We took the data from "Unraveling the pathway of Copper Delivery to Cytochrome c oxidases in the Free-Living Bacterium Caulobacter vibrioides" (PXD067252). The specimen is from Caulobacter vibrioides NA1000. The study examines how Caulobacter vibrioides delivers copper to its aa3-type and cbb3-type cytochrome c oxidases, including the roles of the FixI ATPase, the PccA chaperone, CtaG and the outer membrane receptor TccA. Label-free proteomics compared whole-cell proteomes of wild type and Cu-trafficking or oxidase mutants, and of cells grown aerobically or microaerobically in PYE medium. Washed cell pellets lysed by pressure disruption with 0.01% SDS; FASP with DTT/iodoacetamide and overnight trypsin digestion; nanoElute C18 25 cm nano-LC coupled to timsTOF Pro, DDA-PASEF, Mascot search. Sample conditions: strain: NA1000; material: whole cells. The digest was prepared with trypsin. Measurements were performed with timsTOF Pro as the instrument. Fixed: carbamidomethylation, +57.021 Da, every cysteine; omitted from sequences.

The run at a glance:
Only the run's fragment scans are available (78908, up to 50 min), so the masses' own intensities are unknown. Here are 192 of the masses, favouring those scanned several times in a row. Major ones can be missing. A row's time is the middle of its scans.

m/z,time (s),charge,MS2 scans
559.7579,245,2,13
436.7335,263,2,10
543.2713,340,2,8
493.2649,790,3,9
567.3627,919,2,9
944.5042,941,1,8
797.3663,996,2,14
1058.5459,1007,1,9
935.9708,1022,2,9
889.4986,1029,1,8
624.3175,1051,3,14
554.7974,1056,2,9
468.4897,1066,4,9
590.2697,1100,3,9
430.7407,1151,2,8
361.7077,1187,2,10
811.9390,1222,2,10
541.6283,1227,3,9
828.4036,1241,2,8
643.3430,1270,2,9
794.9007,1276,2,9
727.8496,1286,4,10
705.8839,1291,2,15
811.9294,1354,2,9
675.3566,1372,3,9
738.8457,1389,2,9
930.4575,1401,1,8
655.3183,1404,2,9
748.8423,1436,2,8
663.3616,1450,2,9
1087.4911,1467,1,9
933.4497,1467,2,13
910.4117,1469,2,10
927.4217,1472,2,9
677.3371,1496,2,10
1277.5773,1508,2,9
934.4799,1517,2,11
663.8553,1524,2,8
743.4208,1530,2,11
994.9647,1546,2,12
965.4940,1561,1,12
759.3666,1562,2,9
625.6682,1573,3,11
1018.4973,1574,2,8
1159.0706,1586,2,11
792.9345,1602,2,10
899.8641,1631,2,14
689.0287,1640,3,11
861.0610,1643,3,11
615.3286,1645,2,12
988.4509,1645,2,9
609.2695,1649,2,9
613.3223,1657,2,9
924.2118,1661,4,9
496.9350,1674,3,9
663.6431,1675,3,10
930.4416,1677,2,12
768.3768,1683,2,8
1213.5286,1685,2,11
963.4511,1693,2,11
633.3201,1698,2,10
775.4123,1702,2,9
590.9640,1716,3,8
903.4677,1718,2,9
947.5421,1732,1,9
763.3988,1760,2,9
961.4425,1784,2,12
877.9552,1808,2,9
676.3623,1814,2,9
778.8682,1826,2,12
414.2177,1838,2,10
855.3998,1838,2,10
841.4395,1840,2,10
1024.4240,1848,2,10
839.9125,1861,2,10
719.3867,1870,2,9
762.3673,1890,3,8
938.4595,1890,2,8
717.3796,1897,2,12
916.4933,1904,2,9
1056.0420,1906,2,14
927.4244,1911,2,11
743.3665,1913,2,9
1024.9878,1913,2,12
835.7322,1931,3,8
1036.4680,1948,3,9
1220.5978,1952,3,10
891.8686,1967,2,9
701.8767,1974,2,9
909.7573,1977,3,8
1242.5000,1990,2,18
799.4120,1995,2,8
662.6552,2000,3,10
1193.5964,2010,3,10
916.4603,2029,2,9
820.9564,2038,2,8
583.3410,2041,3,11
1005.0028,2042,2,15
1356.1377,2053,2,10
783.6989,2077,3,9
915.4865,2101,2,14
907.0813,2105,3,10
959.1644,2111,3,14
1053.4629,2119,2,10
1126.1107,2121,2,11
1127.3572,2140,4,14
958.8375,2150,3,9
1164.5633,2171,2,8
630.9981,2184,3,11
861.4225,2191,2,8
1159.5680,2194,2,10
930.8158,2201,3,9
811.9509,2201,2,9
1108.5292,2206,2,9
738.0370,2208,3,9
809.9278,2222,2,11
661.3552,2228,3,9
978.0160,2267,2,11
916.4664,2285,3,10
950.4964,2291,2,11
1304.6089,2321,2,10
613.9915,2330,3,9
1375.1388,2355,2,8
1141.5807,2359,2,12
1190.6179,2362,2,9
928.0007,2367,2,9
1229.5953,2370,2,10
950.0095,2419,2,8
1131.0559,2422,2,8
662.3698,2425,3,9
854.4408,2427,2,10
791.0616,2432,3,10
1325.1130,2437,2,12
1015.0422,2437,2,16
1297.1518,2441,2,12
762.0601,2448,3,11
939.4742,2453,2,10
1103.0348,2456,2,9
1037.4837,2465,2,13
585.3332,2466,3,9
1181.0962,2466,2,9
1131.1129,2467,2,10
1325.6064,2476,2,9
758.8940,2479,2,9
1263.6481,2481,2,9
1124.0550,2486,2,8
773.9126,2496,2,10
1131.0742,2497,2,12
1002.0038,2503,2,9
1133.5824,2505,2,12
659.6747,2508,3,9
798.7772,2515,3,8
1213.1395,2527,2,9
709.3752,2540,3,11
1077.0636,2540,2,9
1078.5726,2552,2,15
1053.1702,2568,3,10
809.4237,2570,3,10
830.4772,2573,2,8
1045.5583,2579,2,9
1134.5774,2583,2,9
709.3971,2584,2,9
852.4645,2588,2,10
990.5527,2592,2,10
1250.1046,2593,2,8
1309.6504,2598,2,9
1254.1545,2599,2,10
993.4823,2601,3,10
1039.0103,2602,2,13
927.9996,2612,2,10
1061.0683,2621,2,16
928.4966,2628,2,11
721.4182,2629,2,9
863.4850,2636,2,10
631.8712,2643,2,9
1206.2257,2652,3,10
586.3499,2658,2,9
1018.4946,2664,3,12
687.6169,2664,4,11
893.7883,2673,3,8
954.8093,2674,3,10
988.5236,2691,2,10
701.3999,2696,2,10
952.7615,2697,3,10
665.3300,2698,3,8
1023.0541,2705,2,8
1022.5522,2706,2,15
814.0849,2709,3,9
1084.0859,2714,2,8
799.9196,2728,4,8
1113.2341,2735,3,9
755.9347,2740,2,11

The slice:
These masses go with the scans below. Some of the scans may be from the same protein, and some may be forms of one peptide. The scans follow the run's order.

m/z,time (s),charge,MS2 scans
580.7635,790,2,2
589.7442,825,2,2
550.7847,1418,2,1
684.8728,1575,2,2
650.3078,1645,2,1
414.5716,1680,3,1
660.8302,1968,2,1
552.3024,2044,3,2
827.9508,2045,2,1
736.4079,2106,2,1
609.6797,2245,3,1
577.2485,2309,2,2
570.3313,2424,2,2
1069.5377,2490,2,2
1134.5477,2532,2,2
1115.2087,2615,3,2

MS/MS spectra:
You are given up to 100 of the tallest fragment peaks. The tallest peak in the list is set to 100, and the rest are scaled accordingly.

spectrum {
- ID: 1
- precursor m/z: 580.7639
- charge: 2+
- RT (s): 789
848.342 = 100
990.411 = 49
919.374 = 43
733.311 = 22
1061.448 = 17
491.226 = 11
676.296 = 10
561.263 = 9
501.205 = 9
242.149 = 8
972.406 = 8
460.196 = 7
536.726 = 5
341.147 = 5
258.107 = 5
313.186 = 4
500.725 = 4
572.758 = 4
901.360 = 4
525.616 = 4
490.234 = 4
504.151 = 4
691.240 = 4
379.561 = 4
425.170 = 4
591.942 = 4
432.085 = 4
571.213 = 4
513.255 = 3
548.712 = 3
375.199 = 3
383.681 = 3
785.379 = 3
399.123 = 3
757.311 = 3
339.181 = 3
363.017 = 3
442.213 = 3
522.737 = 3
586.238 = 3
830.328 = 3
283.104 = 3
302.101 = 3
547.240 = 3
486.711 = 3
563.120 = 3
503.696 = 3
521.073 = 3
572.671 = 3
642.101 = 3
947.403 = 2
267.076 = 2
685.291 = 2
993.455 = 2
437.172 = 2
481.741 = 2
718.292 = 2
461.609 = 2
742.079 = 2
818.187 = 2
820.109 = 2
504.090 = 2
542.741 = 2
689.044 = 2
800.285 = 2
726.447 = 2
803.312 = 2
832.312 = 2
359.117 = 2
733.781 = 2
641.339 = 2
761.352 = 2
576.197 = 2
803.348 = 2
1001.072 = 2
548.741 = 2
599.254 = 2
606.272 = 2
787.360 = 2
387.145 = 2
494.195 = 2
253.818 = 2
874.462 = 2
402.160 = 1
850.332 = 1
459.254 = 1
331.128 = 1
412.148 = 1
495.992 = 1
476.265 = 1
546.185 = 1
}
Rank 1: VAAAN[Deamidated]GDADEAR
Estimated probability: 0.99
Source protein: HemY domain membrane protein (CCNA_00073, A0A0H3C3P8)
Ion assignments: y8 848.342; y10 990.411; y9 919.374; y7 733.311; y11 1061.448; y6 676.296; y5 561.263; b3 242.149; y10-H2O 972.406; y9++ 460.196; AAN[Deamidated] internal 258.107; b4 313.186; y9-H2O 901.360; y3 375.199; y8-H2O 830.328; DAD internal 302.101; y10-H2O++ 486.711; AN[Deamidated]GD internal 359.117

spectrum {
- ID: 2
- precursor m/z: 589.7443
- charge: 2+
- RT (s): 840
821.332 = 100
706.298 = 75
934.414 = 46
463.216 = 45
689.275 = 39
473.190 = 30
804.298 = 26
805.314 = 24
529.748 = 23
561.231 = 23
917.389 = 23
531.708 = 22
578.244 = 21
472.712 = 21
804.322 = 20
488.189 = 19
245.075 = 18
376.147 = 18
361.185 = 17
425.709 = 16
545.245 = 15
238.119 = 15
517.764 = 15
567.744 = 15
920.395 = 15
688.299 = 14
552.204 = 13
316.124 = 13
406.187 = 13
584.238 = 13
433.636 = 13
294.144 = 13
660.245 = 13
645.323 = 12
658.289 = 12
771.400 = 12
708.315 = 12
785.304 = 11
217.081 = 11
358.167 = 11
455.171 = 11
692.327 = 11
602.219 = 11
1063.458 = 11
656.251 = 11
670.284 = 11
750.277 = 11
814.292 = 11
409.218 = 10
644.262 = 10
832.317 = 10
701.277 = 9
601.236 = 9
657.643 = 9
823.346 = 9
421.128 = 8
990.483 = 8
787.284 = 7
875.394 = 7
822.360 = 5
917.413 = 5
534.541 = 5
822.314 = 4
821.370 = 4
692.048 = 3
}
Rank 1: not identified

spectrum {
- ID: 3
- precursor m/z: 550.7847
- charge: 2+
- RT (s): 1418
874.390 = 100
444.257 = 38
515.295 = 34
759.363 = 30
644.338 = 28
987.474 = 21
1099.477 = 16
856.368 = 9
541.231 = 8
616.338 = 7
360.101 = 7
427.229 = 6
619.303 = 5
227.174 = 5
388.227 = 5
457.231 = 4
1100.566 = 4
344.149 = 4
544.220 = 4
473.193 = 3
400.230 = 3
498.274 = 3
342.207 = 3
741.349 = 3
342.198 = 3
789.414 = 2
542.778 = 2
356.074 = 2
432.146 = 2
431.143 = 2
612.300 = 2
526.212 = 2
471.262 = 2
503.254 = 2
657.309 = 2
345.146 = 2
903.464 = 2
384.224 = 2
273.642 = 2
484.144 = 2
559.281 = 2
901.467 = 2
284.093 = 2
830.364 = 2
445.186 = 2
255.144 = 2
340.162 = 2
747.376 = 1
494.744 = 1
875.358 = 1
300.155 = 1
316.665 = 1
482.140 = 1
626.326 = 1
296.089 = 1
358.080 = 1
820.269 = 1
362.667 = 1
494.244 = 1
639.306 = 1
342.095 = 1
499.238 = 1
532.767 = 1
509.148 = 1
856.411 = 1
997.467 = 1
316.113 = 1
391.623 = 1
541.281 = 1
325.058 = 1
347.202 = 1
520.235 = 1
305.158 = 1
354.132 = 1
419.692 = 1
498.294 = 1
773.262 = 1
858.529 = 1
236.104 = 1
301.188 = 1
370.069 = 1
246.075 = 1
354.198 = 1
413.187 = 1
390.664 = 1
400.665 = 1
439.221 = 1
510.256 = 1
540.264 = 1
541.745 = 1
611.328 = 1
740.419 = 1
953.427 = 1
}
Rank 1: LLDDEAPTAR
Estimated probability: 0.99
Source protein: HemY domain membrane protein (CCNA_00073, A0A0H3C3P8)
Ion assignments: y8 874.390; y4 444.257; y5 515.295; y7 759.363; y6 644.338; y9 987.474; y8-H2O 856.368; DDE internal 360.101; y4-NH3 427.229; b2 227.174; b4 457.231; y5-NH3 498.274; y7-H2O 741.349; b3 342.198; DDEA internal 431.143; b6 657.309; y9++ M+1 494.744; y6-H2O 626.326; y9++ 494.244; b6-H2O 639.306; DDE-H2O internal 342.095; DEA internal 316.113; y3 347.202; b4-H2O 439.221

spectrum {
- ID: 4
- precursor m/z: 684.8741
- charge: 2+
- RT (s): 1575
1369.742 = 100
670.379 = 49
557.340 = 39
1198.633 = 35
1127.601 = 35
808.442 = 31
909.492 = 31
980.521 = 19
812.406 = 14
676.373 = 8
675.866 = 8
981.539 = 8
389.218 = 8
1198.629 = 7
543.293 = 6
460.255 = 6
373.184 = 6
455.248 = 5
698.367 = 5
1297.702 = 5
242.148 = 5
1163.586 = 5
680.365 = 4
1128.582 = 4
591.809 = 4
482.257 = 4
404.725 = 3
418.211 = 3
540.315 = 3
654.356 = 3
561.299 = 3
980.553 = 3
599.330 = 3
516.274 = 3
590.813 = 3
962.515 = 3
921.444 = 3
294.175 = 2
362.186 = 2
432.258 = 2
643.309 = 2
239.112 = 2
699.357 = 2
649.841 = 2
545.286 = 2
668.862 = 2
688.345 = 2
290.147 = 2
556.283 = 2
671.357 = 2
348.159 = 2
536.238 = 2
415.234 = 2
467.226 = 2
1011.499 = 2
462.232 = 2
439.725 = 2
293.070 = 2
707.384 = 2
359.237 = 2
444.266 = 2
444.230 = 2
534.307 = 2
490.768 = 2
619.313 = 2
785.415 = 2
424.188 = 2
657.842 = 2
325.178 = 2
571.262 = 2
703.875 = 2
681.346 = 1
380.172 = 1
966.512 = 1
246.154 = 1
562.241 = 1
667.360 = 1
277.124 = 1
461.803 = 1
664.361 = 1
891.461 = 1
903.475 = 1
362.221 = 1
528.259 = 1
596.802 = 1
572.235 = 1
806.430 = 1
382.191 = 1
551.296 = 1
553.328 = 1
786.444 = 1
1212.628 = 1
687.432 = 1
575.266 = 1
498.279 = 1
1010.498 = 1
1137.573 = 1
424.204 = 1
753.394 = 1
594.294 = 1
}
Rank 1: AVAFATHNPTLAR
Estimated probability: 0.99
Source protein: GntR family transcriptional regulator (CCNA_00928, A0A0H3C4Y8)
Ion assignments: y5 557.340; y11 1198.633; y10 1127.601; y7 808.442; y8 909.492; y9 980.521; b8 812.406; precursor-H2O++ M+1 676.373; precursor-H2O++ 675.866; b4 389.218; b6-H2O 543.293; b5 460.255; y8++ 455.248; b7 698.367; y12 1297.702; b3 242.148; y9-NH3++ 482.257; y7++ 404.725; y5-NH3 540.315; y6-NH3 654.356; b6 561.299; y11-H2O++ 590.813; y9-H2O 962.515; a5 432.258; TH internal 239.112; y3 359.237; y9++ 490.768; y2 246.154; b10 1010.498

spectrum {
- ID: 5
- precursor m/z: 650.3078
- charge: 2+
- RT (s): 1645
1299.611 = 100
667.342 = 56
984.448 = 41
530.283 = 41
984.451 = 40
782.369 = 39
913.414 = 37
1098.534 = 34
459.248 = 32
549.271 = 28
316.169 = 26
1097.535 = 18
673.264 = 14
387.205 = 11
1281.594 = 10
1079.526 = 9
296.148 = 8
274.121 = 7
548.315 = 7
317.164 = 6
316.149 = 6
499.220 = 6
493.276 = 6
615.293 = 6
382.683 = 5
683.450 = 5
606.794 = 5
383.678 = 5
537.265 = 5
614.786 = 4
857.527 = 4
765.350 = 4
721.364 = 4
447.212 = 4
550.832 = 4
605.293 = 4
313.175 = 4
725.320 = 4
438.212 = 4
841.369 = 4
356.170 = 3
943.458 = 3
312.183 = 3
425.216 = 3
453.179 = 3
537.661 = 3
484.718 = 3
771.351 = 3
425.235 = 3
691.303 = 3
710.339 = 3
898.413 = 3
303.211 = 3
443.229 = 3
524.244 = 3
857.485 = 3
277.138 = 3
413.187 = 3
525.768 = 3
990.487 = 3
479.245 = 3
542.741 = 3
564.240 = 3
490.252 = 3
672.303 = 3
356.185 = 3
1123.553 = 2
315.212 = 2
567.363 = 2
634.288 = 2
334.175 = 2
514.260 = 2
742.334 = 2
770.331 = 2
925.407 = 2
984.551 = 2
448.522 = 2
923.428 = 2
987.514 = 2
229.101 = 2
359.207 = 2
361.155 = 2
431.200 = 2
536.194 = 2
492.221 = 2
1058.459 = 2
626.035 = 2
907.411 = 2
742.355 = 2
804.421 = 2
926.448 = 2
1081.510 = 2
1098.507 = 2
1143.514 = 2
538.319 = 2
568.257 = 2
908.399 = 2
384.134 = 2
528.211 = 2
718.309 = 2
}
Rank 1: AMLAMDHAFHR
Estimated probability: 0.99
Source protein: GntR family transcriptional regulator (CCNA_00928, A0A0H3C4Y8)
Ion assignments: precursor 1299.611; y5 667.342; y8 984.448; y4 530.283; y6 782.369; y7 913.414; y3 459.248; y9++ 549.271; b3 316.169; y9 1097.535; b4 387.205; y9-H2O 1079.526; y6-H2O++ 382.683; y10++ 614.786; y6-NH3 765.350; MLAM internal 447.212; b8 841.369; HAF internal 356.170; y5++ 334.175; a7 742.334; b7 770.331; MDH internal 384.134

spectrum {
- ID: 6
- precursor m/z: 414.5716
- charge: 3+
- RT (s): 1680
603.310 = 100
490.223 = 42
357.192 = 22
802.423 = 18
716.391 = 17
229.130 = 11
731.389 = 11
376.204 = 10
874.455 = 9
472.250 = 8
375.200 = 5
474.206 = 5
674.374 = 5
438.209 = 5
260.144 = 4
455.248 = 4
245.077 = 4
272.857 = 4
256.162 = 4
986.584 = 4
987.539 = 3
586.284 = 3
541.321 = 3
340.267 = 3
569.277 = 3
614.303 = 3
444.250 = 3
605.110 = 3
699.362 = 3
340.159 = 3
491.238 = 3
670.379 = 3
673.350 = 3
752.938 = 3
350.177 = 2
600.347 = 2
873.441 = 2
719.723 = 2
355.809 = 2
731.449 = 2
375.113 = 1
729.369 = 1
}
Rank 1: LAALAAMKPEAR
Estimated probability: 0.99
Source protein: HemY domain membrane protein (CCNA_00073, A0A0H3C3P8)
Ion assignments: y3-H2O 357.192; y7 802.423; y2-NH3 229.130; y6 731.389; y4 472.250; y3 375.200; b3 256.162; y5 600.347

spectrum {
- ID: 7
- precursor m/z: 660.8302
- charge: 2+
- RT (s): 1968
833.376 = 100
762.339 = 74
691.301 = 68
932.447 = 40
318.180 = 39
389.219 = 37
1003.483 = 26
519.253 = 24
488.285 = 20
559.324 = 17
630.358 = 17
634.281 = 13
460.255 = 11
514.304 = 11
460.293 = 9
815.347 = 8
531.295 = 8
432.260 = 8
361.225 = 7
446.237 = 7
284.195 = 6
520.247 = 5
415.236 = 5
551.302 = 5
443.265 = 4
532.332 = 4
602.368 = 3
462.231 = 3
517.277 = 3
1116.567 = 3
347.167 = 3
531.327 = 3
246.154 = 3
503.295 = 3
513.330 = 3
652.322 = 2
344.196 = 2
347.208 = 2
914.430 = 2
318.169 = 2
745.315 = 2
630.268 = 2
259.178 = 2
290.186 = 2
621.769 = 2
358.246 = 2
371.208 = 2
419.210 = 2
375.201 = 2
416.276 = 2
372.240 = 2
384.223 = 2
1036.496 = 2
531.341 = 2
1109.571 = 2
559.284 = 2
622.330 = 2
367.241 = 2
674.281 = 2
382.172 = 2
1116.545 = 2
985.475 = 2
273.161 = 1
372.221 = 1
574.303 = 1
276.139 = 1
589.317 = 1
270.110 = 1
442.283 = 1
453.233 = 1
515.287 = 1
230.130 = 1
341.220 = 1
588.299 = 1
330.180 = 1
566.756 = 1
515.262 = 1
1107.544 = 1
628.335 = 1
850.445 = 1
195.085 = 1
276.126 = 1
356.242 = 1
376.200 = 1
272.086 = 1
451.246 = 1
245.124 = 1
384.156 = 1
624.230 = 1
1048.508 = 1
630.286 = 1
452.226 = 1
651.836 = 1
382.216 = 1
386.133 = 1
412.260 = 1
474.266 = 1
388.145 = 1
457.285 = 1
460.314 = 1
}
Rank 1: GFLAVAAGDGSEAR
Estimated probability: 0.99
Source protein: HemY domain membrane protein (CCNA_00073, A0A0H3C3P8)
Ion assignments: y9 833.376; y8 762.339; y7 691.301; y10 932.447; b3 318.180; b4 389.219; y11 1003.483; y5 519.253; b5 488.285; b6 559.324; b7 630.358; y6 634.281; a5 460.293; a4 361.225; a7 602.368; y4 462.231; y12 1116.567; a6 531.327; y2 246.154; precursor-NH3++ 652.322; y10-H2O 914.430; y8-NH3 745.315; a3 290.186; b4-H2O 371.208; y3 375.201; y7-NH3 674.281; y11-H2O 985.475
Probably mixed in: LVAGEDLAVGGYR [z=2] - b3 284.195; b4 341.220; y4 452.226; y6 622.330; y8 850.445; y11 1107.544

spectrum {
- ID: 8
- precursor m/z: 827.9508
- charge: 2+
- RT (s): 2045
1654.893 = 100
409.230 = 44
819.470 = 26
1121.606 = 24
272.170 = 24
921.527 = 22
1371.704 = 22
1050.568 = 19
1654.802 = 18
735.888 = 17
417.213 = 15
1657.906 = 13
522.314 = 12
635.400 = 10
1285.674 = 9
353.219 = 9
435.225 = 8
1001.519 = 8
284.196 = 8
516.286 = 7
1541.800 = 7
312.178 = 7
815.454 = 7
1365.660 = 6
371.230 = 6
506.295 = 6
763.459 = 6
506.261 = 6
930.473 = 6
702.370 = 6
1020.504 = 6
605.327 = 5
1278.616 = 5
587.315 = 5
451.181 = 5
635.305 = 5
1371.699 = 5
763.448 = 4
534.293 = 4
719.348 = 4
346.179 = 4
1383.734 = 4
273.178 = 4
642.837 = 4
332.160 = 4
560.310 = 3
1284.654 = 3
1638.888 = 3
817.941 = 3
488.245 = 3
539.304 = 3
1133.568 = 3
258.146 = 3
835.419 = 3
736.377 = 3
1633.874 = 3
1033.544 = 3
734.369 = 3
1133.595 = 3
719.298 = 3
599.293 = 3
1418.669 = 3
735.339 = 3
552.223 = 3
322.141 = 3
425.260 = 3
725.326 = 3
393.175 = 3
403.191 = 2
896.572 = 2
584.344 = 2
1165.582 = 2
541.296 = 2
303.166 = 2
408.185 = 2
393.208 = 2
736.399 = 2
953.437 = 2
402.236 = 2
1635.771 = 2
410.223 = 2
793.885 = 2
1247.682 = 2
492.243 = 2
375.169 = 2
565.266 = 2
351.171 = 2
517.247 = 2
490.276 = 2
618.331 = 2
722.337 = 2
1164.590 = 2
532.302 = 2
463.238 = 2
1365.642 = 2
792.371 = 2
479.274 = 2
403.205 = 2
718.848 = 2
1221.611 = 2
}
Rank 1: LAVSYAETGQLIHPR
Estimated probability: 0.99
Source protein: HemY domain membrane protein (CCNA_00073, A0A0H3C3P8)
Ion assignments: precursor 1654.893; y3 409.230; y10 1121.606; y2 272.170; y8 921.527; y12 1371.704; y9 1050.568; y13++ 735.888; y4 522.314; y5 635.400; b4-H2O 353.219; b3 284.196; b5-H2O 516.286; y14 1541.800; b4 371.230; a5 506.295; y6 763.459; b10 1020.504; b6 605.327; b6-H2O 587.315; SYAE internal 451.181; b5 534.293; b13 1383.734; y11++ 642.837; y11 1284.654; AVS internal 258.146; b8 835.419; y9-NH3 1033.544; b7 734.369; b11 1133.595; SYA internal 322.141; y7-NH3++ 402.236
Probably mixed in: AFASGGYADLYNIHR [z=2] - y2 312.178; y3 425.260; y4 539.304; y5 702.370; b8 725.326; y6 815.454; y7 930.473; b10 953.437; y8 1001.519; y11 1278.616; y12 1365.660

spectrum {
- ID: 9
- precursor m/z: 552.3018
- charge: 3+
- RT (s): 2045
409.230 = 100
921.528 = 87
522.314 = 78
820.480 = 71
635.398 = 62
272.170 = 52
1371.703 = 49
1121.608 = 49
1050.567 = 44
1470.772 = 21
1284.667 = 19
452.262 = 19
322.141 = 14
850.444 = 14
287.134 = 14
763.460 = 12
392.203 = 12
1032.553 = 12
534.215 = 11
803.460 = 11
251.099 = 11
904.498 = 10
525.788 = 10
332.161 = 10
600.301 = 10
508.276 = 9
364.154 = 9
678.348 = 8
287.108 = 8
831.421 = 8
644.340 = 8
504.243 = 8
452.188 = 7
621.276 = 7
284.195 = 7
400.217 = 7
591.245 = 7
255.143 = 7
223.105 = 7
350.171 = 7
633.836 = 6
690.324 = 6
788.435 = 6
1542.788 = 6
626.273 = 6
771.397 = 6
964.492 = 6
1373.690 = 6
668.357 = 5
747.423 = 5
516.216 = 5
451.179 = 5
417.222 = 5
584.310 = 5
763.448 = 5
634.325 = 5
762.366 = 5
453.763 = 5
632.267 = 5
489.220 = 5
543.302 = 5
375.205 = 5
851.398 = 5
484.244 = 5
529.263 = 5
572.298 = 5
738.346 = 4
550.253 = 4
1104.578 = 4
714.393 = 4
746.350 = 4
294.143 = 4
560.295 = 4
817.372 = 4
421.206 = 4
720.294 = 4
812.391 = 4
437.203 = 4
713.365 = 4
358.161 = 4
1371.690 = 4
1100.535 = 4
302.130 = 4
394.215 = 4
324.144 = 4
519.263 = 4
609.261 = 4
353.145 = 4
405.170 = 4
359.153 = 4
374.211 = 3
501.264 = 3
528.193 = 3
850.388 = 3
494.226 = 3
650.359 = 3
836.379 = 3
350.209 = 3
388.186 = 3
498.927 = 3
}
Same neutral mass as scan 8, at another charge and at about the same time. Shared peaks include scan 8's y4, y5, y6, y8, y9, y10, y11 and y12.
Rank 1: LAVSYAETGQLIHPR
Estimated probability: 0.99
Source protein: HemY domain membrane protein (CCNA_00073, A0A0H3C3P8)
Ion assignments: y3 409.230; y8 921.528; y4 522.314; y7 820.480; y5 635.398; y2 272.170; y12 1371.703; y10 1121.608; y9 1050.567; y13 1470.772; y11 1284.667; y8-H2O++ 452.262; SYA internal 322.141; TGQ internal 287.134; y6 763.460; y3-NH3 392.203; y9-H2O 1032.553; y7-NH3 803.460; y8-NH3 904.498; y9++ 525.788; VSY-H2O internal 332.161; b3 284.195; TGQL internal 400.217; y2-NH3 255.143; VSY internal 350.171; y11-H2O++ 633.836; y14++ 771.397; SYAE internal 451.179; y11-NH3++ 634.325; y10-NH3 1104.578; AVSY internal 421.206; AETG internal 359.153

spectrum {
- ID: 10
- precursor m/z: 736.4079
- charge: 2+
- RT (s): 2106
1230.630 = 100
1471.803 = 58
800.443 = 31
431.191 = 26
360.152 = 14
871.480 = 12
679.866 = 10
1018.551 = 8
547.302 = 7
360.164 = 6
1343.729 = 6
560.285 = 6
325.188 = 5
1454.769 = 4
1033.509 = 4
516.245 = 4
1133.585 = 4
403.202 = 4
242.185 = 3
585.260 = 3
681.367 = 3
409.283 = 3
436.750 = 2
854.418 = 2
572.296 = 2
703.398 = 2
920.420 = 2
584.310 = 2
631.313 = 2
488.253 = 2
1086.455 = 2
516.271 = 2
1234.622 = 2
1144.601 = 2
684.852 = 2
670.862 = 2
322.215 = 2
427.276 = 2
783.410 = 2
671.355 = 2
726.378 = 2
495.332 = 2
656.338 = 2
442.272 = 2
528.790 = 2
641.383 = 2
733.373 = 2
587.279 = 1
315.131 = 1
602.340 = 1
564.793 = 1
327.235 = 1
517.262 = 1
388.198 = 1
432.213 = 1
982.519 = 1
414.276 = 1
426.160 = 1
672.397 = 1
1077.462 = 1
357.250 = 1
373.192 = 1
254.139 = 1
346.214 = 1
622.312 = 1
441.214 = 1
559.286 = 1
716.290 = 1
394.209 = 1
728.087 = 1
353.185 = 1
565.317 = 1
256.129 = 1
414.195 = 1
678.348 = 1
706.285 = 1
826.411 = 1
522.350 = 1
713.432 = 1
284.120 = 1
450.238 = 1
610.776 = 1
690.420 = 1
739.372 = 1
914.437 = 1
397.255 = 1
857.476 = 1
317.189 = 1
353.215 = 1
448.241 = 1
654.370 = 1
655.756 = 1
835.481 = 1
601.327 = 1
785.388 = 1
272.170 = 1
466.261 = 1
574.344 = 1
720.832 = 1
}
Rank 1: LKPDFAPGVVMAAR
Estimated probability: 0.99
Source protein: HemY domain membrane protein (CCNA_00073, A0A0H3C3P8)
Ion assignments: y12 1230.630; precursor 1471.803; y8 800.443; PDFA internal 431.191; PDF internal 360.152; y9 871.480; y13++ 679.866; y10 1018.551; y5 547.302; APGV internal 325.188; y11 1133.585; b2 242.185; y7 703.398; b5-NH3 584.310; KPDF internal 488.253; y13-H2O++ 670.862; b3-NH3 322.215; y8-NH3 783.410; y13-NH3++ 671.355; VMAA internal 373.192; y3 317.189; y4 448.241; b6-H2O 654.370; b5 601.327

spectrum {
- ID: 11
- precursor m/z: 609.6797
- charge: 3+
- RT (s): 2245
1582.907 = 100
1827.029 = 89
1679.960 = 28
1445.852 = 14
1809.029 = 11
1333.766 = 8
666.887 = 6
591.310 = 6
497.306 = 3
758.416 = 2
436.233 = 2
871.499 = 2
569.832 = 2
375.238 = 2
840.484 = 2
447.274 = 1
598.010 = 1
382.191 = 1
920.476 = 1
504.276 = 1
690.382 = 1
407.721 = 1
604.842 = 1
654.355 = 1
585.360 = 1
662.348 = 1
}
Rank 1: FPHLYRPLLVSEVTR
Estimated probability: 0.99
Source protein: Conserved hypothetical cytosolic protein (CCNA_00561, A0A0H3C640)
Ion assignments: y13 1582.907; precursor 1827.029; y14 1679.960; y12 1445.852; y11++ 666.887; y5 591.310; y3 375.238; y14++ 840.484; b3 382.191; y4 504.276; y6 690.382; b6++ 407.721; y10++ 585.360

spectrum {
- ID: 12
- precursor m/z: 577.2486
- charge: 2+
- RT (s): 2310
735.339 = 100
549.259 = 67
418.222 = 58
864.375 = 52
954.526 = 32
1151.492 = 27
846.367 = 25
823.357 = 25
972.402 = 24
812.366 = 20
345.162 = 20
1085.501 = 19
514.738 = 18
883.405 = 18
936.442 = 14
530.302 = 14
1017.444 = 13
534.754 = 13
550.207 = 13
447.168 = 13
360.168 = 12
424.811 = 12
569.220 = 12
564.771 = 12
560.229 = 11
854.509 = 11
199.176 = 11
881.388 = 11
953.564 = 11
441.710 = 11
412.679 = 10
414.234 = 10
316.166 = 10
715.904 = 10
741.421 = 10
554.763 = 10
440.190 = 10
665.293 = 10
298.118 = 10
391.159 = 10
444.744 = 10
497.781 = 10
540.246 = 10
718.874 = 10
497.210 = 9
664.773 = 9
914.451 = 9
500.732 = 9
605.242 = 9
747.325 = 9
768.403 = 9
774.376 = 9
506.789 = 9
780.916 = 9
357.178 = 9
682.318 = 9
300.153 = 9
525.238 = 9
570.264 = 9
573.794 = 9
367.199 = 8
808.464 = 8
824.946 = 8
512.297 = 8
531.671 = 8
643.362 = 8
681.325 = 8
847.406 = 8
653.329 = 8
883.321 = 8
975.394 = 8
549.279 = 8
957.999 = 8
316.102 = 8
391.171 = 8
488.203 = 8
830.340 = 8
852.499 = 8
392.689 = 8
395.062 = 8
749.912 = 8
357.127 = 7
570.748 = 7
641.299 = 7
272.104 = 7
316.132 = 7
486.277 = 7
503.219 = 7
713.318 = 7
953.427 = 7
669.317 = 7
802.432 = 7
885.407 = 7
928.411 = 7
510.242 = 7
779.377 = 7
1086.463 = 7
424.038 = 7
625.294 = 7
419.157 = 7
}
Rank 1: ASMEWMGWR
Estimated probability: 0.99
Source protein: HemY domain membrane protein (CCNA_00073, A0A0H3C3P8)
Ion assignments: y5 735.339; y4 549.259; y3 418.222; y6 864.375; y6-H2O 846.367; MEW internal 447.168; b5 605.242; b3-H2O 272.104; b4 419.157

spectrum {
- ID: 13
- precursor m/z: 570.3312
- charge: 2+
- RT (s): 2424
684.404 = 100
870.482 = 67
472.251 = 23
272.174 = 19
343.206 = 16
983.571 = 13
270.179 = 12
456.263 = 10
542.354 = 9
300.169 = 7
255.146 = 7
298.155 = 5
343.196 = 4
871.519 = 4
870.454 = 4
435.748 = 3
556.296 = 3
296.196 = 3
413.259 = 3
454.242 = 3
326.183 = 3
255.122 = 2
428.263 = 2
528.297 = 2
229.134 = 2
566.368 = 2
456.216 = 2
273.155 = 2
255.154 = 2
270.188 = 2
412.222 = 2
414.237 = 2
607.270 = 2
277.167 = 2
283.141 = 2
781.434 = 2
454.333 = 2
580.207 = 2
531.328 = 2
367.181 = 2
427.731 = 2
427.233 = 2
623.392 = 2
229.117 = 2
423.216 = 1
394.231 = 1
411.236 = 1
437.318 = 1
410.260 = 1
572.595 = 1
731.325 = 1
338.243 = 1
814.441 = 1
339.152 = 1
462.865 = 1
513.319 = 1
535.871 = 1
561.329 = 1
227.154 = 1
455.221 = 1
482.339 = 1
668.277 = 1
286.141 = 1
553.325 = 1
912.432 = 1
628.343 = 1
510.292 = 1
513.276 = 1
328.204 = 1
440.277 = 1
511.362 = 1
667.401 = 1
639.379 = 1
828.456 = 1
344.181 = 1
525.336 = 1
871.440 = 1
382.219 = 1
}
Rank 1: GVIWIVEAPR
Estimated probability: 0.99
Source protein: HemY domain membrane protein (CCNA_00073, A0A0H3C3P8)
Ion assignments: y6 684.404; y7 870.482; y4 472.251; y2 272.174; y3 343.206; y8 983.571; b3 270.179; b4 456.263; IW internal 300.169; y2-NH3 255.146; y7++ 435.748; y4-H2O 454.242; y3-NH3 326.183; a4 428.263; y7-NH3++ M+1 427.731; y7-NH3++ 427.233; VE internal 229.117; precursor-H2O++ 561.329; y4-NH3 455.221

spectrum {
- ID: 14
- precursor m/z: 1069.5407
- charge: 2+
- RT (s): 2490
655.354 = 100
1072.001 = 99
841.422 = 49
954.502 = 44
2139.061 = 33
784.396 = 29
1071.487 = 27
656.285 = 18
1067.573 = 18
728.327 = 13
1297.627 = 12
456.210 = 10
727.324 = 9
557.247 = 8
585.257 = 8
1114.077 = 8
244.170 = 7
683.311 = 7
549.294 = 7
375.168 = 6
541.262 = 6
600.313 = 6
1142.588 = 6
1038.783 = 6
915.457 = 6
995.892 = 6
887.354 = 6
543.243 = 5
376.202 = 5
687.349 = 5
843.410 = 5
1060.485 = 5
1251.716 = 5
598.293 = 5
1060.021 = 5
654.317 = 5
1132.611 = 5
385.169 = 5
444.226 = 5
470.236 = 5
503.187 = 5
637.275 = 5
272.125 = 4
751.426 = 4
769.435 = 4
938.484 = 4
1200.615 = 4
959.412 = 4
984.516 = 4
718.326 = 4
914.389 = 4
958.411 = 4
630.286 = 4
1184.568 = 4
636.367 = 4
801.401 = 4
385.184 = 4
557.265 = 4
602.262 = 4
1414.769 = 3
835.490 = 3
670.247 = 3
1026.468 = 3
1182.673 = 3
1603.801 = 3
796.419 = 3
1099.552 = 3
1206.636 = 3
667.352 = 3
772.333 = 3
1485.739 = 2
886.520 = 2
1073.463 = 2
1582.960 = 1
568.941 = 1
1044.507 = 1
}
Rank 1: DPTAAEAACALLIGEPPSAQR
Estimated probability: 0.90
Source protein: GntR family transcriptional regulator (CCNA_00928, A0A0H3C4Y8)
Ion assignments: y6 655.354; y8 841.422; y9 954.502; y7 784.396; b11 1071.487; b7 656.285; y10 1067.573; b13 1297.627; b5 456.210; b8 727.324; b6 585.257; y5-NH3 541.262; b9 887.354; y12 1251.716; b4 385.169; y4-NH3 444.226; AAE internal 272.125; b10 M+1 959.412; b10 958.411; b12 1184.568

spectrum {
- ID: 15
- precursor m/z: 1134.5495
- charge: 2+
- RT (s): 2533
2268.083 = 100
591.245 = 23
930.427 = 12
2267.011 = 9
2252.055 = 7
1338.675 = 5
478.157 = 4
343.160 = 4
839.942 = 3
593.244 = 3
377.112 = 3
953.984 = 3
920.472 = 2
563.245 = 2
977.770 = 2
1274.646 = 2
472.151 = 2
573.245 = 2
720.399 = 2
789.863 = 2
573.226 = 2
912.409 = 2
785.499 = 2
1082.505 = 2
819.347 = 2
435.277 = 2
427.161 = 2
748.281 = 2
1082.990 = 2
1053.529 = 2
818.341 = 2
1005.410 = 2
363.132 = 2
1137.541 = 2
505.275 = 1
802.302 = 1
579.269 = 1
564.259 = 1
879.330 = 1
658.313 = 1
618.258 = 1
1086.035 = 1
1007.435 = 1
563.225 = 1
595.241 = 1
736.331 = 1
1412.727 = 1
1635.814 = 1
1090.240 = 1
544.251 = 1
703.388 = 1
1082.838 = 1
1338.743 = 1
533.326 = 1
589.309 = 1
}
Rank 1: TM[Oxidation]NDLPELPSAYAESTPFIR
Estimated probability: 0.90
Source protein: HemY domain membrane protein (CCNA_00073, A0A0H3C3P8)
Ion assignments: precursor 2268.083; b5 591.245; b8 930.427; y12 1338.675; b4 478.157; NDL internal 343.160; M[Oxidation]ND internal 377.112; y8 920.472; a5 563.245; y6 720.399; b5-H2O 573.226; b8-H2O 912.409; y3 435.277; b3 363.132; y10-NH3 1137.541; y6-NH3 703.388

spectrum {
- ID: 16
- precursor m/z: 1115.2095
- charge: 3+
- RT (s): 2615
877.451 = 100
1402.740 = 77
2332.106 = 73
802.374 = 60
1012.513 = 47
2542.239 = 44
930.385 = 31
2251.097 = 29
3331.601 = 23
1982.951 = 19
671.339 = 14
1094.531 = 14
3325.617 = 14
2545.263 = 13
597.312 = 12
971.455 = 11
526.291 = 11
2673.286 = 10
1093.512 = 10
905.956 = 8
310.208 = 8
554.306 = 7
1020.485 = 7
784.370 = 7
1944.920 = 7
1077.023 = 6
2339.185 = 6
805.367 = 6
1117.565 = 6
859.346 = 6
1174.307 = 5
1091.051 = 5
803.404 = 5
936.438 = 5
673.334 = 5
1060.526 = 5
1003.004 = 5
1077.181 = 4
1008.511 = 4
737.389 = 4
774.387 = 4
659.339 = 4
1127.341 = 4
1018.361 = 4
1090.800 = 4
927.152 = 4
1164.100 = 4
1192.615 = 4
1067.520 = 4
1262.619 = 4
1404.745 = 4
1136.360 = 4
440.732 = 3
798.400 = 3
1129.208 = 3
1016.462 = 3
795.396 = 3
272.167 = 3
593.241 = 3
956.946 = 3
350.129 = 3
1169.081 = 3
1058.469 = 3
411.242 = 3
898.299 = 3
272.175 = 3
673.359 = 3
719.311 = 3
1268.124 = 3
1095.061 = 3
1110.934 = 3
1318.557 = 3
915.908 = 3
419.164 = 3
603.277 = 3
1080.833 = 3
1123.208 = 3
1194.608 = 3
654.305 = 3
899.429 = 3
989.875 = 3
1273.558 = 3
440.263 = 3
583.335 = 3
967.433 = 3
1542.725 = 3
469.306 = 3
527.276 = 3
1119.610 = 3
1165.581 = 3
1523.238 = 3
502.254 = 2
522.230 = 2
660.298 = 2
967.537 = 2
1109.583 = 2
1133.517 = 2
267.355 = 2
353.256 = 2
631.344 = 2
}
Rank 1: AAETGGALMPIPDDPGVYDAPLVTDPPEGGPAPR
Estimated probability: 0.90
Source protein: HemY domain membrane protein (CCNA_00073, A0A0H3C3P8)
Ion assignments: y9 877.451; y14 1402.740; y23 2332.106; b9 802.374; b11 1012.513; y25 2542.239; b23 2251.097; b8 671.339; PLVTD internal 526.291; y26 2673.286; y11 1093.512; y6 554.306; b9-H2O 784.370; y21++ 1060.526; y20++ 1003.004; y15++ 737.389; a9 774.387; y12 1192.615; y25-H2O++ 1262.619; y2 272.175; PGVYDA internal 603.277; b10 899.429; y4 440.263; b12 1109.583

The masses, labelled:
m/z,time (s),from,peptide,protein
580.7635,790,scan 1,VAAAN[Deamidated]GDADEAR,HemY domain membrane protein (A0A0H3C3P8)
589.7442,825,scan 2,unknown,-
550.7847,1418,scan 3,LLDDEAPTAR,HemY domain membrane protein (A0A0H3C3P8)
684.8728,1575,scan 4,AVAFATHNPTLAR,GntR family transcriptional regulator (A0A0H3C4Y8)
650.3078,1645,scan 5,AMLAMDHAFHR,GntR family transcriptional regulator (A0A0H3C4Y8)
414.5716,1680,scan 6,LAALAAMKPEAR,HemY domain membrane protein (A0A0H3C3P8)
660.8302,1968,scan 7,GFLAVAAGDGSEAR,HemY domain membrane protein (A0A0H3C3P8)
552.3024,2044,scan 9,LAVSYAETGQLIHPR,HemY domain membrane protein (A0A0H3C3P8)
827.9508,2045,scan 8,LAVSYAETGQLIHPR,HemY domain membrane protein (A0A0H3C3P8)
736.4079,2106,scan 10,LKPDFAPGVVMAAR,HemY domain membrane protein (A0A0H3C3P8)
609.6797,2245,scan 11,FPHLYRPLLVSEVTR,Conserved hypothetical cytosolic protein (A0A0H3C640)
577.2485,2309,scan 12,ASMEWMGWR,HemY domain membrane protein (A0A0H3C3P8)
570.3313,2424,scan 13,GVIWIVEAPR,HemY domain membrane protein (A0A0H3C3P8)
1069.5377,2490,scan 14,DPTAAEAACALLIGEPPSAQR,GntR family transcriptional regulator (A0A0H3C4Y8)
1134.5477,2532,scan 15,TM[Oxidation]NDLPELPSAYAESTPFIR,HemY domain membrane protein (A0A0H3C3P8)
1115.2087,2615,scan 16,AAETGGALMPIPDDPGVYDAPLVTDPPEGGPAPR,HemY domain membrane protein (A0A0H3C3P8)

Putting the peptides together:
- Scans 1, 3, 6, 7, 8, 9, 10, 12, 13, 15 and 16: 10 peptides of HemY domain membrane protein (CCNA_00073, A0A0H3C3P8). These scans cover residues 28-36, 61-70, 91-104, 261-274, 321-332, 357-366, 374-385, 420-434 and 441-494 of its 511 residues.
- Scans 4, 5 and 14: 3 peptides of GntR family transcriptional regulator (CCNA_00928, A0A0H3C4Y8). These scans cover residues 137-160 and 203-223 of its 224 residues.